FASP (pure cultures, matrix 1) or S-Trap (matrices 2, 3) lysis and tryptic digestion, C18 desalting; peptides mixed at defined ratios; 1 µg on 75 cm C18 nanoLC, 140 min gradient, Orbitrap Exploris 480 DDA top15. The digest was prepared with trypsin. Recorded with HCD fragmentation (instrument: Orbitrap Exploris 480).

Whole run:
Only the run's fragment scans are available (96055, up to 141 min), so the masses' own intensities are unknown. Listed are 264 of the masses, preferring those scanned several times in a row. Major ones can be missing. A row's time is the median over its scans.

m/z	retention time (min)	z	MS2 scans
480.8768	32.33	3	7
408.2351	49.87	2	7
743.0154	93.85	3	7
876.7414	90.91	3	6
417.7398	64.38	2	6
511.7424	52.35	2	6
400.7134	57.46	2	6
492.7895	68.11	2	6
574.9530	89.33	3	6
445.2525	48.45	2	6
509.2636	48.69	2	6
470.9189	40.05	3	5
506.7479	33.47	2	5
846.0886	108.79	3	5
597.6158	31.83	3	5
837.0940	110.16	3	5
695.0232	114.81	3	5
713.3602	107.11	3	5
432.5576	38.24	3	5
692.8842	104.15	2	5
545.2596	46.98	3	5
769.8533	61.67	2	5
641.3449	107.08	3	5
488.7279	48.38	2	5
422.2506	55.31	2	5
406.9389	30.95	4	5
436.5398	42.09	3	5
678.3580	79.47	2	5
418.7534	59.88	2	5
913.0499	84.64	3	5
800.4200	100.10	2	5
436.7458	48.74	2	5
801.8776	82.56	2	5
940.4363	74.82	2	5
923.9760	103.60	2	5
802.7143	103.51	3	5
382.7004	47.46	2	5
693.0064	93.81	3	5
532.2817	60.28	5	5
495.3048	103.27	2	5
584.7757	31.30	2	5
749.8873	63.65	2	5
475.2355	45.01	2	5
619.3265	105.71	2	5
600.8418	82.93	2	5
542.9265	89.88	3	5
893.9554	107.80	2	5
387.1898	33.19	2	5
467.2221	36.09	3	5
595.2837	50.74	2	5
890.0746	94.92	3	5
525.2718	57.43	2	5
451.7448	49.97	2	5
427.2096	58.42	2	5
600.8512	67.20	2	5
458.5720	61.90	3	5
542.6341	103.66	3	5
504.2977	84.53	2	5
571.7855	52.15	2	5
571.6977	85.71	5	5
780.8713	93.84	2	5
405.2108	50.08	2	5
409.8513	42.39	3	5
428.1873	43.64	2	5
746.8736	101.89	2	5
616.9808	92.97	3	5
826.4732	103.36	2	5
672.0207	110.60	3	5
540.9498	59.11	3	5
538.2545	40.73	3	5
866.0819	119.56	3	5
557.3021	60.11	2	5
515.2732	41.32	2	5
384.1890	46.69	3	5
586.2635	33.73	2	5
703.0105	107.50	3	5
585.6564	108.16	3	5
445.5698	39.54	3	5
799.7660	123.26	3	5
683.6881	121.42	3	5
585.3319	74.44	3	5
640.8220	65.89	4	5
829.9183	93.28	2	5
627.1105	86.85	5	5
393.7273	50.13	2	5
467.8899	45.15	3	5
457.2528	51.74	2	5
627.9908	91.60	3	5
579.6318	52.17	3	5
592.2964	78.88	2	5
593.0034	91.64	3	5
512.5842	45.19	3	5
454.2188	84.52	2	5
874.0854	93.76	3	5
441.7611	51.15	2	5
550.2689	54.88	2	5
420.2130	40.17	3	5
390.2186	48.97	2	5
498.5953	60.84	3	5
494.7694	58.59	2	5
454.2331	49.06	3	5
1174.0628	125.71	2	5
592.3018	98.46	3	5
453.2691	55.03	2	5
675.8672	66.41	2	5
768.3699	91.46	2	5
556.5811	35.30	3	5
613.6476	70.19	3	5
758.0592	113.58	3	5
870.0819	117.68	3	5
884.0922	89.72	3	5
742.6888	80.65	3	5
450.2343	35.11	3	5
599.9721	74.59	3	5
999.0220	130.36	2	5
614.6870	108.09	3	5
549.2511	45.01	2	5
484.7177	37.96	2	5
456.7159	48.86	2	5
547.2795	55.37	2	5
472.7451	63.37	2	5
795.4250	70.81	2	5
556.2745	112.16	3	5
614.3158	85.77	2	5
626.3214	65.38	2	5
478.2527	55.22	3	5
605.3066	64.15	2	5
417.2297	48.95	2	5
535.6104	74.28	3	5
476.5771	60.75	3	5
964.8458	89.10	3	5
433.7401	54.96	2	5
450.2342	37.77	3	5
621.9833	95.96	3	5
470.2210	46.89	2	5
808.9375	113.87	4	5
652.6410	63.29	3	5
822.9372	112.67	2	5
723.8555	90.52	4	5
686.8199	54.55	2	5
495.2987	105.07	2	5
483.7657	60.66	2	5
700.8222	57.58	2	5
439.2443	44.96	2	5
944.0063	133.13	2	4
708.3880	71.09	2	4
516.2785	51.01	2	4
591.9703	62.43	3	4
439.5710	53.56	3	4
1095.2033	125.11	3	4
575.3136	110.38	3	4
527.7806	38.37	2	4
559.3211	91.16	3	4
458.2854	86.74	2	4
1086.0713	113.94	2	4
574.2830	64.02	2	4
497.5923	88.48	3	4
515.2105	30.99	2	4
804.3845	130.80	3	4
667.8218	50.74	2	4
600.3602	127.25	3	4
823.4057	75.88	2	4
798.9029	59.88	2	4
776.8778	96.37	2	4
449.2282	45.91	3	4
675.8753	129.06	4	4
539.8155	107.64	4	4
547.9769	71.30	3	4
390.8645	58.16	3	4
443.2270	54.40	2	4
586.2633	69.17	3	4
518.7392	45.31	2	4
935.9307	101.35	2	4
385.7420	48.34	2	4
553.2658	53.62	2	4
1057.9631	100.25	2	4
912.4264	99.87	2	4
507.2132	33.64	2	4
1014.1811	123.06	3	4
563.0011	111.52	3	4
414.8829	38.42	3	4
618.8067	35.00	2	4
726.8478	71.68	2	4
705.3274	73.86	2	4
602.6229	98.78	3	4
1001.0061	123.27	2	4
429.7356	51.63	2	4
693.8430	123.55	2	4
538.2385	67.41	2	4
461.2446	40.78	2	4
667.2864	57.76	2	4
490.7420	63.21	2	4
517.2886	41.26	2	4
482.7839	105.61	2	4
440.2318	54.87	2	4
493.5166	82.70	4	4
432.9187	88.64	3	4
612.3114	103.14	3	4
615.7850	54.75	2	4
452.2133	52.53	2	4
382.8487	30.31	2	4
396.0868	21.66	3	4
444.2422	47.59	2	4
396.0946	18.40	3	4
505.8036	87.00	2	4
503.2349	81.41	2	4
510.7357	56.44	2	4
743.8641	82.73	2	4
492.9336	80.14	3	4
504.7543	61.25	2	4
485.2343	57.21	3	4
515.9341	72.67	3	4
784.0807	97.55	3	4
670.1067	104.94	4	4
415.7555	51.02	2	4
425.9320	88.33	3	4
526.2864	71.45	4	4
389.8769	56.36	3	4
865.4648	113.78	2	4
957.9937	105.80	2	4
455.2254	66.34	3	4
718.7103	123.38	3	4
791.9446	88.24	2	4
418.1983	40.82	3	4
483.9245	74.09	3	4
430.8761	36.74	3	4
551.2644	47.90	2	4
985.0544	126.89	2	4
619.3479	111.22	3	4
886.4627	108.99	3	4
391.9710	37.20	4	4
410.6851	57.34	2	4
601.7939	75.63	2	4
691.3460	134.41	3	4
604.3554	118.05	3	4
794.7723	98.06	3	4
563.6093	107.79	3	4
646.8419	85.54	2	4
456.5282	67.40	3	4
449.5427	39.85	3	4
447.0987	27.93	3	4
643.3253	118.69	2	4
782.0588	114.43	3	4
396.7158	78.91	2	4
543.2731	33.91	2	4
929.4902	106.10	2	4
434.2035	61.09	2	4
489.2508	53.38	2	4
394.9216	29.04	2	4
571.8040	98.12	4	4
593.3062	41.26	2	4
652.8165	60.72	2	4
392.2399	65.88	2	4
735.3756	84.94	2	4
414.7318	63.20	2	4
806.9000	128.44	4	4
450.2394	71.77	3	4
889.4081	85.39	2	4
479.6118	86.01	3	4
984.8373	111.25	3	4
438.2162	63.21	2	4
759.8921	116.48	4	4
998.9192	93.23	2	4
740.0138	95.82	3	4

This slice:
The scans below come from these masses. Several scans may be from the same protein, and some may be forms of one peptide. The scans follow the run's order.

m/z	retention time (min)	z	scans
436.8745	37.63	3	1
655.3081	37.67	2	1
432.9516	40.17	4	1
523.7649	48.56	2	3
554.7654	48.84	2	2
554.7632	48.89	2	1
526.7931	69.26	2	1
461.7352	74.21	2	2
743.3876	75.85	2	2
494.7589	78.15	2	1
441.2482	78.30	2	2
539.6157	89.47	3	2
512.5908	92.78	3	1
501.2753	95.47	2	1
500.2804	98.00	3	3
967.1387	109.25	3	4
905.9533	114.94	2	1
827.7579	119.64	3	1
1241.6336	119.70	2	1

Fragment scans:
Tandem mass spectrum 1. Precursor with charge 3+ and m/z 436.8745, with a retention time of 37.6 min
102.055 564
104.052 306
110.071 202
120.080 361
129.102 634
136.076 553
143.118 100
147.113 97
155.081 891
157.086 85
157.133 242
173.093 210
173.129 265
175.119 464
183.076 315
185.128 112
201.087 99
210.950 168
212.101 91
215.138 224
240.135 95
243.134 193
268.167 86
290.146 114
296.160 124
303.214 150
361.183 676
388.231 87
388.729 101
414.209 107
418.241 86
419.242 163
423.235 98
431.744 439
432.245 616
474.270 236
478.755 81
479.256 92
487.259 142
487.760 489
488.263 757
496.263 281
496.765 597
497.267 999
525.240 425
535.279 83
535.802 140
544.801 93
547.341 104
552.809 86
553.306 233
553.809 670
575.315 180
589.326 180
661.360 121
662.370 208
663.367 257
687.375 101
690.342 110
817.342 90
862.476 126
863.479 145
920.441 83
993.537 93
Ions assigned: [(102.055, "immonium E"), (104.052, "immonium M"), (175.119, "y1+"), (290.146, "y2+"), (361.183, "y3+"), (474.270, "y4+"), (575.315, "y5+"), (690.342, "y6+"), (817.342, "b7-H2O+")]
Putative peptide: MEKETDTLADR - 0.90
From: HTH cro/C1-type domain-containing protein (RL3948A, Q1MC92, Rhizobium johnstonii)

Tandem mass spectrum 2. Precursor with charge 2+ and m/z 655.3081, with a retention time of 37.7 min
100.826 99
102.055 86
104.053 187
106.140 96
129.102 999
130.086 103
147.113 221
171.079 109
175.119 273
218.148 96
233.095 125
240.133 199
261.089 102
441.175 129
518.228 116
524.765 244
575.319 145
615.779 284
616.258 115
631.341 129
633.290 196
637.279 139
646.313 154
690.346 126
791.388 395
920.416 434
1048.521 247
Ions assigned: [(102.055, "immonium E"), (104.053, "immonium M"), (175.119, "y1+"), (233.095, "a2+"), (261.089, "b2+"), (518.228, "b4+"), (524.765, "y9++"), (575.319, "y5+"), (690.346, "y6+"), (791.388, "y7+"), (920.416, "y8+"), (1048.521, "y9+")]
Putative peptide: MEKETDTLADR isolated at M+1 - 0.99
From: HTH cro/C1-type domain-containing protein (RL3948A, Q1MC92, Rhizobium johnstonii)

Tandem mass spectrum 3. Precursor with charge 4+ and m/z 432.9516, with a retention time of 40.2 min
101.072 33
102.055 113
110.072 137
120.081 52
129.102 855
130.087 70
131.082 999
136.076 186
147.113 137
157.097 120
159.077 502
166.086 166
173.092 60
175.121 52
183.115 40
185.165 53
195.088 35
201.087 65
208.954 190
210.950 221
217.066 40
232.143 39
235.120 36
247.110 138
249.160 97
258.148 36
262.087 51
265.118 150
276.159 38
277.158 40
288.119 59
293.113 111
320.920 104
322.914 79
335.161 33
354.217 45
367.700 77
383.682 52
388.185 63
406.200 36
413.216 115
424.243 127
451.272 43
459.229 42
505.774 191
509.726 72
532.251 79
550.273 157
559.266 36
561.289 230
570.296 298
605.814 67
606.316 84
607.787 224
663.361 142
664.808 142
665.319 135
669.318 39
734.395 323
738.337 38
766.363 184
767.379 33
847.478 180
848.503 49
Ions assigned: no ion series assigned
Putative peptide: unidentified
Some peaks fit a peptide that may have been co-isolated: SAEYLALHHEK (3+), giving y1+ 147.113, b2+ 159.077, b3+ 288.119, y3+ 413.216, y4+ 550.273, y5+ 663.361, y6+ 734.395, y7+ 847.478

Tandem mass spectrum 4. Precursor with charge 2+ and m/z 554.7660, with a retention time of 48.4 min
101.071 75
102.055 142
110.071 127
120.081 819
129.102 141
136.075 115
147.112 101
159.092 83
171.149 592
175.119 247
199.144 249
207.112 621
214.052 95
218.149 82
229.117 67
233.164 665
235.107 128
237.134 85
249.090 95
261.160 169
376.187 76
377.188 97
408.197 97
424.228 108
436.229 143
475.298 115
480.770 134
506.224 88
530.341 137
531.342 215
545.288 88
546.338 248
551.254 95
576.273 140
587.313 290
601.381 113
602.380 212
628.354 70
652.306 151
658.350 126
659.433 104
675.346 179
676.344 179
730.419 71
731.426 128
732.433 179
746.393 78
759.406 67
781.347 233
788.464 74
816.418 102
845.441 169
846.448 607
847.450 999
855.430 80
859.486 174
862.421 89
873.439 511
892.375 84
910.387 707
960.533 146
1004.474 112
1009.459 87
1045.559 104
Ions assigned: [(102.055, "immonium E"), (120.081, "immonium F"), (171.149, "a2+"), (175.119, "y1+"), (199.144, "b2+"), (436.229, "y4+"), (551.254, "y5+"), (652.306, "y6+"), (781.347, "y7+"), (892.375, "y8-H2O+"), (910.387, "y8+"), (1009.459, "y9+")]
Putative peptide: VVEETDGGFR - 0.99
From: HTH cro/C1-type domain-containing protein (RL3948A, Q1MC92, Rhizobium johnstonii)
Probably mixed in: VHGNPLGAEEIAATRK (3+), giving y1+ 147.112, b2+ 237.134, b4+ 408.197, y4+ 475.298, y5+ 546.338, b8+ 746.393, y7+ 788.464, b10+ 1004.474, y10+ 1045.559

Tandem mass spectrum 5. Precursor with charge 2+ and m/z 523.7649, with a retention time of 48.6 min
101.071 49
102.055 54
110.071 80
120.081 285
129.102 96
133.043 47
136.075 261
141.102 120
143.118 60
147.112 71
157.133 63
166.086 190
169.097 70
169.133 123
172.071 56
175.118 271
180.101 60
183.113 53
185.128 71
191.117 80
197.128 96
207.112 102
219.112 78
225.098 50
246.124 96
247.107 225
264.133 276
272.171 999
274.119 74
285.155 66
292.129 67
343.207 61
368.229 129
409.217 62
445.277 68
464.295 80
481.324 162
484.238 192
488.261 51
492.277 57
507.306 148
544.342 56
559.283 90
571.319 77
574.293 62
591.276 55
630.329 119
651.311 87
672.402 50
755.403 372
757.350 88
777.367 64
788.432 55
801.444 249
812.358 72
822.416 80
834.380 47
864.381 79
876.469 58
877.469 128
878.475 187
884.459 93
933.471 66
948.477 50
Ions assigned: [(101.071, "a1+"), (136.075, "immonium Y"), (175.118, "y1+"), (264.133, "a2+"), (272.171, "y2+"), (274.119, "b2-H2O+"), (292.129, "b2+"), (484.238, "int. PVATD"), (559.283, "b5+"), (755.403, "y7+"), (757.350, "b7-H2O+")]
Putative peptide: QYPVATDPR - 0.98
From: HTH cro/C1-type domain-containing protein (RL3948A, Q1MC92, Rhizobium johnstonii)

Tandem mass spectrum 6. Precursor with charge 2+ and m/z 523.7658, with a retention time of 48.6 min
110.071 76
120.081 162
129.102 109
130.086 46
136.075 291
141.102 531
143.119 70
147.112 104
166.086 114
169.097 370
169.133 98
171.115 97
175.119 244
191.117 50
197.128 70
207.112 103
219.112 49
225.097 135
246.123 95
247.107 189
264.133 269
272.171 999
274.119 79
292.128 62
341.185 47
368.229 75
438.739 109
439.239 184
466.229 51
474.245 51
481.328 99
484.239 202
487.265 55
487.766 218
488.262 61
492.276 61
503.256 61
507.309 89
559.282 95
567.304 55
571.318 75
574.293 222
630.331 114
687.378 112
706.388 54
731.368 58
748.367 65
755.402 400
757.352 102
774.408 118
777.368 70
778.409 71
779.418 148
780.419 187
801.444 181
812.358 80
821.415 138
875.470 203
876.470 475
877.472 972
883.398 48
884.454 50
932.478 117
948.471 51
Same precursor as scan 5 and at about the same time. The peaks in common include that scan's b2+, b5+, y1+, y2+ and y7+.
Ions assigned: [(136.075, "immonium Y"), (175.119, "y1+"), (264.133, "a2+"), (272.171, "y2+"), (274.119, "b2-H2O+"), (292.128, "b2+"), (484.239, "int. PVATD"), (559.282, "b5+"), (755.402, "y7+"), (757.352, "b7-H2O+")]
Putative peptide: QYPVATDPR - 0.98
From: HTH cro/C1-type domain-containing protein (RL3948A, Q1MC92, Rhizobium johnstonii)

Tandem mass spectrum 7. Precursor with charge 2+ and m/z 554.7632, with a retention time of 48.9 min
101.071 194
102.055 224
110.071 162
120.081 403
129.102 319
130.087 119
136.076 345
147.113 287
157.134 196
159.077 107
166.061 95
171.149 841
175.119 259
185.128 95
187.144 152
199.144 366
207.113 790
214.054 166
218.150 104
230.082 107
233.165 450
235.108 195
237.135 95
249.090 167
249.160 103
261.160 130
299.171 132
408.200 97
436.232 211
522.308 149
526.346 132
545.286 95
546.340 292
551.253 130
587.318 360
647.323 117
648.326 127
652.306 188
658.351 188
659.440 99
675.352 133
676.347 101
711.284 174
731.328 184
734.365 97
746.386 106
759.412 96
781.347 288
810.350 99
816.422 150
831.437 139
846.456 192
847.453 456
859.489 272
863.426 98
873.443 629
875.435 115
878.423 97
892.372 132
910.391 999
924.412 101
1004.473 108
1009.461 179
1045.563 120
Same precursor as scan 4. Recurring here: that scan's b2+, y1+, y4+, y5+, y6+, y7+, y8+ and y9+.
Ions assigned: [(102.055, "immonium E"), (120.081, "immonium F"), (171.149, "a2+"), (175.119, "y1+"), (199.144, "b2+"), (436.232, "y4+"), (551.253, "y5+"), (652.306, "y6+"), (781.347, "y7+"), (892.372, "y8-H2O+"), (910.391, "y8+"), (1009.461, "y9+")]
Putative peptide: VVEETDGGFR - 0.90
From: HTH cro/C1-type domain-containing protein (RL3948A, Q1MC92, Rhizobium johnstonii)
Probably mixed in: VHGNPLGAEEIAATRK (3+), giving y1+ 147.113, b2+ 237.135, b4+ 408.200, y5+ 546.340, b9+ 875.435, y10+ 1045.563

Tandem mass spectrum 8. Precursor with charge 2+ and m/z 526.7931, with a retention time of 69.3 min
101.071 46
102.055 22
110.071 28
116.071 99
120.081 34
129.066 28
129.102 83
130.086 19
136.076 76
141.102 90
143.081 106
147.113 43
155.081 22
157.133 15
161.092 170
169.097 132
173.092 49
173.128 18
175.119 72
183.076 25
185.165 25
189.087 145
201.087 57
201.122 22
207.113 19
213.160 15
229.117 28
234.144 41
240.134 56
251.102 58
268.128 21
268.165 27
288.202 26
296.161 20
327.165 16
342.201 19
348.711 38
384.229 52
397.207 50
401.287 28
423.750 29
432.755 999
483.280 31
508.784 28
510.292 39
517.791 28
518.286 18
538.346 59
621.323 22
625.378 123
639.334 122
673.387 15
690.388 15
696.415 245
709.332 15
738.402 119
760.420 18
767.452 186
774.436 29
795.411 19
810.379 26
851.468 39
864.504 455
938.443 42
Ions assigned: no ion series assigned
Putative peptide: no confident match

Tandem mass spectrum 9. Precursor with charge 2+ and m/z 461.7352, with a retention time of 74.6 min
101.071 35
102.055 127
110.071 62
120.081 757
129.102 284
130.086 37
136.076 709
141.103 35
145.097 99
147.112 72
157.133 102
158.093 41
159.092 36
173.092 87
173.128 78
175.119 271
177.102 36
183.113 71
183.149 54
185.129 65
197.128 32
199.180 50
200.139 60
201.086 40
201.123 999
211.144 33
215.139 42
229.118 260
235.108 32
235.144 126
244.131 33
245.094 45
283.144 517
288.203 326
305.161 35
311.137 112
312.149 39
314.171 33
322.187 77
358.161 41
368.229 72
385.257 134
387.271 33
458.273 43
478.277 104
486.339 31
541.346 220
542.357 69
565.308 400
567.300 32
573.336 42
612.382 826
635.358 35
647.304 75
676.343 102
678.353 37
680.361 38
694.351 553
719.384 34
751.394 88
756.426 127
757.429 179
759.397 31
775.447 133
Ions assigned: [(102.055, "immonium E"), (120.081, "immonium F"), (158.093, "y1-NH3+"), (175.119, "y1+"), (201.123, "a2+"), (229.118, "b2+"), (244.131, "int. SGV"), (305.161, "y2-NH3+"), (322.187, "y2+"), (358.161, "b3+"), (478.277, "y4+"), (565.308, "y5+"), (676.343, "y6-H2O+"), (694.351, "y6+")]
Putative peptide: DLESGVFR - 0.80
From: HTH cro/C1-type domain-containing protein (RL3948A, Q1MC92, Rhizobium johnstonii), if the peptide is right

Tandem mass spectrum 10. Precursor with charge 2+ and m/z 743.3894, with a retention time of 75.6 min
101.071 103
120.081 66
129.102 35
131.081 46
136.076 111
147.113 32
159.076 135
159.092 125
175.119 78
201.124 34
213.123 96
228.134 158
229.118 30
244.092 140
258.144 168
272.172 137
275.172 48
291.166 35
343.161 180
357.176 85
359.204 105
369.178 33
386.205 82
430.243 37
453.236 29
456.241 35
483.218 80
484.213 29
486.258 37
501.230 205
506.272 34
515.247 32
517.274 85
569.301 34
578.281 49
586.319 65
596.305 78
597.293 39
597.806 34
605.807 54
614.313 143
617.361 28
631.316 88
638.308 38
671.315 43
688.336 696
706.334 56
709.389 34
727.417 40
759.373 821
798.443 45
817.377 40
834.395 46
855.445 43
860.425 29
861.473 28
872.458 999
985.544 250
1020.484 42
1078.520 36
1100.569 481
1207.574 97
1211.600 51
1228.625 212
Ions assigned: [(101.071, "immonium Q"), (131.081, "a2+"), (159.076, "b2+"), (175.119, "y1+"), (228.134, "int. VQ"), (244.092, "int. QD"), (258.144, "b3+"), (272.172, "y2+"), (343.161, "int. VQD"), (359.204, "y3+"), (369.178, "b4-NH3+"), (386.205, "b4+"), (430.243, "y4+"), (483.218, "b5-H2O+"), (501.230, "b5+"), (517.274, "y5+"), (586.319, "a6+"), (596.305, "b6-H2O+"), (597.293, "b6-NH3+"), (605.807, "y12-H2O++"), (614.313, "b6+"), (631.316, "y6+"), (671.315, "y7-NH3+"), (688.336, "y7+"), (709.389, "b7-H2O+"), (759.373, "y8+"), (798.443, "b8+"), (872.458, "y9+"), (985.544, "y10+"), (1100.569, "y11+"), (1211.600, "y12-NH3+"), (1228.625, "y12+")]
Putative peptide: SAVQDILAGNSASPR - 0.99
From: HTH cro/C1-type domain-containing protein (RL3948A, Q1MC92, Rhizobium johnstonii)
Probably mixed in: VEQRPYSFAEWQQDATSGK (3+), giving y1+ 147.113, b2+ 229.118, y3+ 291.166, b3+ 357.176, y6+ 578.281, y7+ 706.334, y8+ 834.395, b7+ 860.425, b10+ 1207.574

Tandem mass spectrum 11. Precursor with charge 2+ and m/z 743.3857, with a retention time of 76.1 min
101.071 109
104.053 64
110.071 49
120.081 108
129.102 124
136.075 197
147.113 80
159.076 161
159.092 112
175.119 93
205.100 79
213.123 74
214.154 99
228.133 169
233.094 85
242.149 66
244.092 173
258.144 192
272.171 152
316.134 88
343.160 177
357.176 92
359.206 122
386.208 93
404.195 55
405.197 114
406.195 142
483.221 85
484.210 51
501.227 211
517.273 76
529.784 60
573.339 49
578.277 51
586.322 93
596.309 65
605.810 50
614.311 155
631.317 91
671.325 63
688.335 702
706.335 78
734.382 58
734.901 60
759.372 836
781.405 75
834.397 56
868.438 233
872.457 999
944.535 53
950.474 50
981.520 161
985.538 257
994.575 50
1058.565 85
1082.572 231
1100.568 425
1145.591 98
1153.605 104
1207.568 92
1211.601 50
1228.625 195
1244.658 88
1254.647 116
Same precursor as scan 10 and at about the same time. The peaks in common include scan 10's y5+, y6+, y7+, y8+, y9+, y10+, y11+ and y12+.
Ions assigned: [(101.071, "immonium Q"), (159.076, "b2+"), (175.119, "y1+"), (228.133, "int. VQ"), (242.149, "int. LAG"), (244.092, "int. QD"), (258.144, "b3+"), (272.171, "y2+"), (343.160, "int. VQD"), (359.206, "y3+"), (386.208, "b4+"), (483.221, "b5-H2O+"), (484.210, "b5-NH3+"), (501.227, "b5+"), (517.273, "y5+"), (586.322, "a6+"), (596.309, "b6-H2O+"), (605.810, "y12-H2O++"), (614.311, "b6+"), (631.317, "y6+"), (688.335, "y7+"), (734.382, "parent-H2O++"), (759.372, "y8+"), (781.405, "b8-NH3+"), (872.457, "y9+"), (985.538, "y10+"), (1082.572, "y11-H2O+"), (1100.568, "y11+"), (1211.601, "y12-NH3+"), (1228.625, "y12+")]
Putative peptide: SAVQDILAGNSASPR - 0.99
From: HTH cro/C1-type domain-containing protein (RL3948A, Q1MC92, Rhizobium johnstonii)
Probably mixed in: VEQRPYSFAEWQQDATSGK (3+), giving y1+ 147.113, b3+ 357.176, y6+ 578.277, y7+ 706.335, y8+ 834.397, b10+ 1207.568

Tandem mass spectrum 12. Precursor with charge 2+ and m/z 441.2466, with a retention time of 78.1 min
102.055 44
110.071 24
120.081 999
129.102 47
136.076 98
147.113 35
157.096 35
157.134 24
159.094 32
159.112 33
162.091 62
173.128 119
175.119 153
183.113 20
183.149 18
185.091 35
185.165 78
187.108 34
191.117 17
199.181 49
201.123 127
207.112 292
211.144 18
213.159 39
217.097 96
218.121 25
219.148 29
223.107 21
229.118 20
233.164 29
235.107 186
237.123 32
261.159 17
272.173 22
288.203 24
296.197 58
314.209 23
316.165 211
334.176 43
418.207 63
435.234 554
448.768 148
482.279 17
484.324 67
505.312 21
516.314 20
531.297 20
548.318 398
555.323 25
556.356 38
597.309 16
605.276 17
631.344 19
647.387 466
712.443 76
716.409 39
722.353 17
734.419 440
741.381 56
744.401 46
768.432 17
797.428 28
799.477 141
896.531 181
Ions assigned: [(120.081, "immonium F"), (136.076, "immonium Y"), (159.112, "int. SV-CO"), (175.119, "y1+"), (183.149, "int. LP-CO"), (185.165, "int. VL-CO"), (187.108, "int. SV"), (207.112, "a2+"), (211.144, "int. LP"), (213.159, "int. VL"), (217.097, "b2-H2O+"), (235.107, "b2+"), (316.165, "b3-H2O+"), (334.176, "b3+"), (418.207, "y3-NH3+"), (435.234, "y3+"), (531.297, "y4-NH3+"), (548.318, "y4+"), (647.387, "y5+"), (716.409, "y6-H2O+"), (734.419, "y6+")]
Putative peptide: FSVLPYR - 0.99
From: HTH cro/C1-type domain-containing protein (RL3948A, Q1MC92, Rhizobium johnstonii)
Probably mixed in: LSLLPSGVVRPGK (3+), giving y1+ 147.113, b2+ 201.123, b3+ 314.209, y5+ 556.356, y7+ 712.443, y8+ 799.477, y9+ 896.531

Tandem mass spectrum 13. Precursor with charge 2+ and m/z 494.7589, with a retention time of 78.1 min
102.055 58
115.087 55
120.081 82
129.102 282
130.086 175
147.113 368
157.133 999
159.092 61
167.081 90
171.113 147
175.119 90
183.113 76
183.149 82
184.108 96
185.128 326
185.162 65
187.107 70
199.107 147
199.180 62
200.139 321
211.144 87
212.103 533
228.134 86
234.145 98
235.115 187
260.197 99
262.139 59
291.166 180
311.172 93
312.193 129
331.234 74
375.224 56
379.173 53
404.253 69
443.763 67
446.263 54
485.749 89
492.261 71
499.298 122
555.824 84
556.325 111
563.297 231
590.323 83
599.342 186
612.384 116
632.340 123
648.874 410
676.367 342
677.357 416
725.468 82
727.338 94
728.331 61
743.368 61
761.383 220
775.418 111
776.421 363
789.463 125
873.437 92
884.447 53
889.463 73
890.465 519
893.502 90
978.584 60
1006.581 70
Ions assigned: [(102.055, "immonium E"), (129.102, "y1-H2O+"), (130.086, "y1-NH3+"), (147.113, "y1+"), (159.092, "immonium W"), (200.139, "a2+"), (228.134, "b2+"), (262.139, "y2+"), (375.224, "y3+"), (446.263, "y4+"), (485.749, "parent-H2O++"), (632.340, "y5+"), (743.368, "y6-H2O+"), (761.383, "y6+")]
Putative peptide: NLEWALDK - 0.95
From: HTH cro/C1-type domain-containing protein (RL3948A, Q1MC92, Rhizobium johnstonii)
Probably mixed in: TPLLALGM(ox)R (2+), giving y1+ 175.119, b2+ 199.107, b3+ 312.193, y3+ 379.173, y4+ 492.261, y5+ 563.297, y7+ 789.463

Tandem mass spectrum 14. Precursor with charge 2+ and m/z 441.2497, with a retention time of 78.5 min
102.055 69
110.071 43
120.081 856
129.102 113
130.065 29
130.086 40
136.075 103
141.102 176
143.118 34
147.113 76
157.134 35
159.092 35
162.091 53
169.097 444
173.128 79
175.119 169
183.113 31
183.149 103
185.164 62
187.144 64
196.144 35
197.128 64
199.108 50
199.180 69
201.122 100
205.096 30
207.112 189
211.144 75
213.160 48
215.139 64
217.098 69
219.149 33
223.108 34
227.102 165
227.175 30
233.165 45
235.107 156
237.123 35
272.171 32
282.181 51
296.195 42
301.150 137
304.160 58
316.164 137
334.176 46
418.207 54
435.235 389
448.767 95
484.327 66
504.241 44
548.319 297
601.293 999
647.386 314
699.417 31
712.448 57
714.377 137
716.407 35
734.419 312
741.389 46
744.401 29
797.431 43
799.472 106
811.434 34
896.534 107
Same precursor as scan 12 and at about the same time. The peaks in common include scan 12's b2+, b3+, y1+, y3+, y4+, y5+ and y6+.
Ions assigned: [(120.081, "immonium F"), (136.075, "immonium Y"), (175.119, "y1+"), (183.149, "int. LP-CO"), (185.164, "int. VL-CO"), (207.112, "a2+"), (211.144, "int. LP"), (213.160, "int. VL"), (217.098, "b2-H2O+"), (235.107, "b2+"), (316.164, "b3-H2O+"), (334.176, "b3+"), (418.207, "y3-NH3+"), (435.235, "y3+"), (548.319, "y4+"), (647.386, "y5+"), (716.407, "y6-H2O+"), (734.419, "y6+")]
Putative peptide: FSVLPYR - 0.99
From: HTH cro/C1-type domain-containing protein (RL3948A, Q1MC92, Rhizobium johnstonii)

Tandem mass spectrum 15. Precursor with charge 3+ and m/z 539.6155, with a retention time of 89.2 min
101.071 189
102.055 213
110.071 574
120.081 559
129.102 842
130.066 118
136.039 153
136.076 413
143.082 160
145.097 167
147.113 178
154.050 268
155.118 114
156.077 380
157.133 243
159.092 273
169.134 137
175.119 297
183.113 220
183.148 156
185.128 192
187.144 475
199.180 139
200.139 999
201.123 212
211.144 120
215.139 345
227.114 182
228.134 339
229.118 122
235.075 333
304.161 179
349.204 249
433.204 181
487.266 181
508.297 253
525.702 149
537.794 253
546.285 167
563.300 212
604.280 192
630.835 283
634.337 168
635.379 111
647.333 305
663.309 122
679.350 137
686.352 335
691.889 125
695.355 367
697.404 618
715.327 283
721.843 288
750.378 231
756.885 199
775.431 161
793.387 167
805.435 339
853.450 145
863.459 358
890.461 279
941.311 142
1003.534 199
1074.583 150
Compared with scan 13, the neutral mass is about 628.32 Da heavier. Recurring here: scan 13's b2+. Shifted by that mass: scan 13's y1+ to 775.431 (y6+ here), y2+ to 890.461 (y7+ here), y3+ to 1003.534 (y8+ here), y4+ to 1074.583 (y9+ here).
Ions assigned: [(102.055, "immonium E"), (159.092, "immonium W"), (175.119, "y1+"), (200.139, "a2+"), (228.134, "b2+"), (304.161, "y2+"), (433.204, "y3+"), (537.794, "y9++"), (546.285, "y4+"), (630.835, "y10++"), (647.333, "y5+"), (686.352, "y11-H2O++"), (695.355, "y11++"), (775.431, "y6+"), (890.461, "y7+"), (1003.534, "y8+"), (1074.583, "y9+")]
Putative peptide: NLEWALDKTLEER - 0.99
From: HTH cro/C1-type domain-containing protein (RL3948A, Q1MC92, Rhizobium johnstonii)

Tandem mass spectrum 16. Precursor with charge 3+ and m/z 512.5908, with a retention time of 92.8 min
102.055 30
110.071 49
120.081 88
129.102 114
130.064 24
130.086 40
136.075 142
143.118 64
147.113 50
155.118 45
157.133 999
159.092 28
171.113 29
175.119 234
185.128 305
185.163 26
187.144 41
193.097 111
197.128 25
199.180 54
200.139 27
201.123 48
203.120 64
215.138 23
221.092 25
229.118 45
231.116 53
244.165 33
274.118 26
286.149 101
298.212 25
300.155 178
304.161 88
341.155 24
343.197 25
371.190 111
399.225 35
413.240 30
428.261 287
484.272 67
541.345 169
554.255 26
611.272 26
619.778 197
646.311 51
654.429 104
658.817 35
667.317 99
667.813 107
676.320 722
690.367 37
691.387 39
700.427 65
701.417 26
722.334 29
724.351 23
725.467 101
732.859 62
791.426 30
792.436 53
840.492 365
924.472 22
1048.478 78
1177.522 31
Ions assigned: no ion series assigned
Putative peptide: unassigned
Some peaks fit a peptide that may have been co-isolated: AIDALIPVGR (2+), giving y1+ 175.119, b2+ 185.128, b3+ 300.155, b4+ 371.190, y4+ 428.261, y5+ 541.345, y6+ 654.429, y7+ 725.467, y8+ 840.492

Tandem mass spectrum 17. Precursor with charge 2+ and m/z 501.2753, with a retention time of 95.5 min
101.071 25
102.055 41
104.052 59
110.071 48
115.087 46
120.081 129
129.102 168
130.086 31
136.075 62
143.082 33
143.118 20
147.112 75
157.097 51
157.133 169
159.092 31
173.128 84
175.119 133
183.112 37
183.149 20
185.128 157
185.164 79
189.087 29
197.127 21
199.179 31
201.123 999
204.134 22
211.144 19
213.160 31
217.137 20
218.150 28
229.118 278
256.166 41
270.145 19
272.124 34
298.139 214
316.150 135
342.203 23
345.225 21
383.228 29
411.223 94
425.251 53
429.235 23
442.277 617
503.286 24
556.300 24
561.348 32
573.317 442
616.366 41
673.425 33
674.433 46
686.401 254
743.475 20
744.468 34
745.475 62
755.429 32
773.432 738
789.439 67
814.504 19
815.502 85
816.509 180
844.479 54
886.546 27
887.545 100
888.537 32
Ions assigned: [(104.052, "immonium M"), (175.119, "y1+"), (201.123, "a2+"), (229.118, "b2+"), (298.139, "b3-H2O+"), (316.150, "b3+"), (345.225, "y3+"), (411.223, "b4-H2O+"), (425.251, "y4-NH3+"), (429.235, "b4+"), (442.277, "y4+"), (573.317, "y5+"), (686.401, "y6+"), (755.429, "y7-H2O+"), (773.432, "y7+")]
Putative peptide: DLSLMPAVR - 0.99
From: HTH cro/C1-type domain-containing protein (RL3948A, Q1MC92, Rhizobium johnstonii)

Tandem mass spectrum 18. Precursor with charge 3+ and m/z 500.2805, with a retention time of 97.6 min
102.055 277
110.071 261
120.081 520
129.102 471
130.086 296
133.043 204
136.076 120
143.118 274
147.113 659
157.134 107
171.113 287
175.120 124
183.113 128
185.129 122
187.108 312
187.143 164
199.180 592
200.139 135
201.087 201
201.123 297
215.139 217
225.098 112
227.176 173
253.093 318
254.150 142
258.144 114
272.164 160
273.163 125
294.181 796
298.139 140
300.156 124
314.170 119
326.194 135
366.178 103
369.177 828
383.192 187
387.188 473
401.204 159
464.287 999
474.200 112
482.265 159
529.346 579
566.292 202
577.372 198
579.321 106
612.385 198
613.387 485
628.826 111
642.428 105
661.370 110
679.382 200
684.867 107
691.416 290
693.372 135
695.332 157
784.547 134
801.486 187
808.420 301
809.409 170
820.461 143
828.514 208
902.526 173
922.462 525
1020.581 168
Ions assigned: [(102.055, "immonium E"), (110.071, "immonium H"), (120.081, "immonium F"), (129.102, "y1-H2O+"), (130.086, "y1-NH3+"), (143.118, "int. IG-CO"), (147.113, "y1+"), (171.113, "int. IG"), (183.113, "int. SL-H2O"), (199.180, "a2+"), (201.123, "int. SL"), (225.098, "int. HS"), (227.176, "b2+"), (253.093, "int. DH"), (294.181, "y2+"), (366.178, "int. LDH"), (464.287, "y4+"), (566.292, "b5+"), (577.372, "y5+"), (579.321, "y10++"), (661.370, "b6-H2O+"), (679.382, "b6+"), (684.867, "y12-NH3++"), (691.416, "y6+"), (693.372, "y12++"), (808.420, "b7+"), (820.461, "y7+"), (922.462, "b8+"), (1020.581, "y9+")]
Putative peptide: LLDHSLENIGIFK - 0.99
From: HTH cro/C1-type domain-containing protein (RL3948A, Q1MC92, Rhizobium johnstonii)

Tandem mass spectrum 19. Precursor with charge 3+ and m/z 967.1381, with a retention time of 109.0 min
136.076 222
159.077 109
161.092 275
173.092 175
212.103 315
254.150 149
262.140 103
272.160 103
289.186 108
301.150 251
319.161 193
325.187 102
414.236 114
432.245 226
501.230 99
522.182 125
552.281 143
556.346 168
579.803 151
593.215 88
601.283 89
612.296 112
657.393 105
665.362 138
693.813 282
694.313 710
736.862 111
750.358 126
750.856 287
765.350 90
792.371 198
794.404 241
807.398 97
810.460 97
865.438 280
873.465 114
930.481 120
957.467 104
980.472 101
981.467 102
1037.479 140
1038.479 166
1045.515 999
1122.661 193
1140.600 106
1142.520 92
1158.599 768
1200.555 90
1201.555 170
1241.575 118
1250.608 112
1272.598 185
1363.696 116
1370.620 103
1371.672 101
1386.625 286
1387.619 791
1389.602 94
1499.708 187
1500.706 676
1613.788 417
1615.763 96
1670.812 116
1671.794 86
Ions assigned: [(159.077, "b2+"), (272.160, "y3-NH3+"), (289.186, "y3+"), (556.346, "y6+"), (612.296, "b6+"), (657.393, "y7+"), (873.465, "y9+"), (930.481, "y10+"), (1140.600, "y12-NH3+"), (1142.520, "b10+"), (1241.575, "b11+"), (1370.620, "b12+")]
Putative peptide: GTPNLENETWVESANVINGTDTPAVAAK isolated at M+1 - 0.90
From: Probable sugar-binding periplasmic protein (RL3359, Q1MDY1, Rhizobium johnstonii)

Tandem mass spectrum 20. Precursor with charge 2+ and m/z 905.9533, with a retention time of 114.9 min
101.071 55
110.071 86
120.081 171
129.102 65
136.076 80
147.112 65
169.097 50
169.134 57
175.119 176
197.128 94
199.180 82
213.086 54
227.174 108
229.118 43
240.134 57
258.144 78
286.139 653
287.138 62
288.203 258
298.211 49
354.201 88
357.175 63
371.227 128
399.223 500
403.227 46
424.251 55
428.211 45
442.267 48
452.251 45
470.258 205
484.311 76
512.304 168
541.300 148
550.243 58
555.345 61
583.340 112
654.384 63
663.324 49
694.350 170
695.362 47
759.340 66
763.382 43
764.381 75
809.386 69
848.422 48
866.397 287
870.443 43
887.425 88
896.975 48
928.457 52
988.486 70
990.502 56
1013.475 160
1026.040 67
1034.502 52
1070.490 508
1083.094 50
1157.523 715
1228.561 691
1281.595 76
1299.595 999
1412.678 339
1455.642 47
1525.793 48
Ions assigned: [(101.071, "immonium Q"), (120.081, "immonium F"), (136.076, "immonium Y"), (175.119, "y1+"), (199.180, "int. IL-CO"), (227.174, "int. IL"), (229.118, "int. DI"), (258.144, "a3+"), (286.139, "b3+"), (288.203, "y2+"), (298.211, "int. LIA"), (371.227, "a4+"), (399.223, "b4+"), (403.227, "y3+"), (484.311, "a5+"), (512.304, "b5+"), (583.340, "b6+"), (654.384, "b7+"), (694.350, "y5+"), (763.382, "y14++"), (809.386, "y6+"), (866.397, "y7+"), (1013.475, "y8+"), (1070.490, "y9+"), (1157.523, "y10+"), (1228.561, "y11+"), (1281.595, "y12-H2O+"), (1299.595, "y12+"), (1412.678, "y13+")]
Putative peptide: GDILIAASGFGDQYDLR - 0.99
From: HTH cro/C1-type domain-containing protein (RL3948A, Q1MC92, Rhizobium johnstonii)

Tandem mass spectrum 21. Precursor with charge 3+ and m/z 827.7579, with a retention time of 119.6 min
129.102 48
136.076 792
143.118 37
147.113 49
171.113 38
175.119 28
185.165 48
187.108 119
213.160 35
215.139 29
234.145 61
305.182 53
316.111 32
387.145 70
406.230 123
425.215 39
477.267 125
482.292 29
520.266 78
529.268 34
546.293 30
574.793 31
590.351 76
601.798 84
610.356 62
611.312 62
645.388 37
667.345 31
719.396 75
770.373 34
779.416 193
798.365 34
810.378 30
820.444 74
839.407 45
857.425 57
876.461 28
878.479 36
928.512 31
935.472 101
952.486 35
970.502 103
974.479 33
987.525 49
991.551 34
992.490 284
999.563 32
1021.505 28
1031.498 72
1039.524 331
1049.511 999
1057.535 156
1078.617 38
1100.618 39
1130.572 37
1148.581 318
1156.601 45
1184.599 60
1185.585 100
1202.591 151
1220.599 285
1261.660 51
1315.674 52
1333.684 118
Ions assigned: [(129.102, "y1-H2O+"), (136.076, "immonium Y"), (147.113, "y1+"), (185.165, "int. LV-CO"), (213.160, "int. LV"), (215.139, "b2+"), (234.145, "y2+"), (305.182, "y3+"), (406.230, "y4+"), (477.267, "y5+"), (574.793, "y12++"), (590.351, "y6+"), (610.356, "b6+"), (719.396, "y7+"), (820.444, "y8+"), (839.407, "b8-H2O+"), (857.425, "b8+"), (935.472, "y9+"), (952.486, "b9-H2O+"), (970.502, "b9+"), (974.479, "y10-H2O+"), (992.490, "y10+"), (1031.498, "y11-H2O+"), (1039.524, "b10-H2O+"), (1049.511, "y11+"), (1057.535, "b10+"), (1130.572, "y12-H2O+"), (1148.581, "y12+"), (1184.599, "y23++"), (1202.591, "b11-H2O+"), (1220.599, "b11+"), (1261.660, "y13+"), (1315.674, "b12-H2O+"), (1333.684, "b12+")]
Putative peptide: LTGPLQC(cam)SLSYLVGGDTEIATASK - 0.99
From: HTH cro/C1-type domain-containing protein (RL3948A, Q1MC92, Rhizobium johnstonii)

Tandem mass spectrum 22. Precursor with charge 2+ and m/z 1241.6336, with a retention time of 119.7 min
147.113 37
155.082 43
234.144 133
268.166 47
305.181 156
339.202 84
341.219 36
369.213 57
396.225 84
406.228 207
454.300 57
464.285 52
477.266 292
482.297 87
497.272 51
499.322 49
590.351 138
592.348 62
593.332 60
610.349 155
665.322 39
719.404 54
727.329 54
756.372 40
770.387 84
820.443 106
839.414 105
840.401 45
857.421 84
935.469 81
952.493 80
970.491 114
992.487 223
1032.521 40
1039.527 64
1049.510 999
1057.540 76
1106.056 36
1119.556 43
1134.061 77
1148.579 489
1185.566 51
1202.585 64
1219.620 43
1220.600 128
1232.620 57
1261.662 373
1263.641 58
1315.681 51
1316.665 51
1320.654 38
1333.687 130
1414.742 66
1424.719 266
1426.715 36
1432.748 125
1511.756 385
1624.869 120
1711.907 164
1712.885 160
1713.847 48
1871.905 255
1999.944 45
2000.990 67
Ions assigned: [(147.113, "y1+"), (155.082, "int. GP"), (234.144, "y2+"), (268.166, "int. GPL"), (305.181, "y3+"), (339.202, "int. PLQ"), (341.219, "a4+"), (369.213, "b4+"), (396.225, "int. GPLQ"), (406.228, "y4+"), (454.300, "a5+"), (464.285, "b5-H2O+"), (477.266, "y5+"), (482.297, "b5+"), (590.351, "y6+"), (592.348, "b6-H2O+"), (593.332, "b6-NH3+"), (610.349, "b6+"), (719.404, "y7+"), (756.372, "y15++"), (770.387, "b7+"), (820.443, "y8+"), (839.414, "b8-H2O+"), (840.401, "b8-NH3+"), (857.421, "b8+"), (935.469, "y9+"), (952.493, "b9-H2O+"), (970.491, "b9+"), (992.487, "y10+"), (1039.527, "b10-H2O+"), (1049.510, "y11+"), (1057.540, "b10+"), (1134.061, "y22++"), (1148.579, "y12+"), (1202.585, "b11-H2O+"), (1220.600, "b11+"), (1232.620, "parent-NH3++"), (1261.662, "y13+"), (1315.681, "b12-H2O+"), (1316.665, "b12-NH3+"), (1333.687, "b12+"), (1414.742, "b13-H2O+"), (1424.719, "y14+"), (1432.748, "b13+"), (1511.756, "y15+"), (1624.869, "y16+"), (1871.905, "y18+"), (1999.944, "y19+")]
Putative peptide: LTGPLQC(cam)SLSYLVGGDTEIATASK isolated at M+1 - 0.99
From: HTH cro/C1-type domain-containing protein (RL3948A, Q1MC92, Rhizobium johnstonii)

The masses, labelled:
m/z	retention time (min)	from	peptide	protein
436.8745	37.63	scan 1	MEKETDTLADR	HTH cro/C1-type domain-containing protein (Q1MC92)
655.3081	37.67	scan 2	MEKETDTLADR isolated at M+1	HTH cro/C1-type domain-containing protein (Q1MC92)
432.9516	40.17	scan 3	not assigned	-
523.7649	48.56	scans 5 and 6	QYPVATDPR	HTH cro/C1-type domain-containing protein (Q1MC92)
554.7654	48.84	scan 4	VVEETDGGFR	HTH cro/C1-type domain-containing protein (Q1MC92)
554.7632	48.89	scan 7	VVEETDGGFR	HTH cro/C1-type domain-containing protein (Q1MC92)
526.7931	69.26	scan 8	not assigned	-
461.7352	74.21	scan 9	DLESGVFR (uncertain)	HTH cro/C1-type domain-containing protein (Q1MC92), if the peptide is right
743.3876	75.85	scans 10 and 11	SAVQDILAGNSASPR	HTH cro/C1-type domain-containing protein (Q1MC92)
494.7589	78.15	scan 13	NLEWALDK	HTH cro/C1-type domain-containing protein (Q1MC92)
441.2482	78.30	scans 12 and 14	FSVLPYR	HTH cro/C1-type domain-containing protein (Q1MC92)
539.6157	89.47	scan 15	NLEWALDKTLEER	HTH cro/C1-type domain-containing protein (Q1MC92)
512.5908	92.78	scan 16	not assigned	-
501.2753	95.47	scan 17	DLSLMPAVR	HTH cro/C1-type domain-containing protein (Q1MC92)
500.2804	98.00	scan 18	LLDHSLENIGIFK	HTH cro/C1-type domain-containing protein (Q1MC92)
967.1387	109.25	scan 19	GTPNLENETWVESANVINGTDTPAVAAK isolated at M+1	Probable sugar-binding periplasmic protein (Q1MDY1)
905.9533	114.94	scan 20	GDILIAASGFGDQYDLR	HTH cro/C1-type domain-containing protein (Q1MC92)
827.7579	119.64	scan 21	LTGPLQC(cam)SLSYLVGGDTEIATASK	HTH cro/C1-type domain-containing protein (Q1MC92)
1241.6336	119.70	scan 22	LTGPLQC(cam)SLSYLVGGDTEIATASK isolated at M+1	HTH cro/C1-type domain-containing protein (Q1MC92)

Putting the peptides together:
- Scans 1, 2, 4, 5, 6, 7, 10, 11, 12, 13, 14, 15, 17, 18, 20, 21 and 22: 11 peptides of HTH cro/C1-type domain-containing protein (RL3948A, Q1MC92, Rhizobium johnstonii). These scans cover residues 1-11, 35-49, 56-79, 87-95, 116-137, 141-177 and 200-209 of its 259 residues. Scan 9 may belong here too.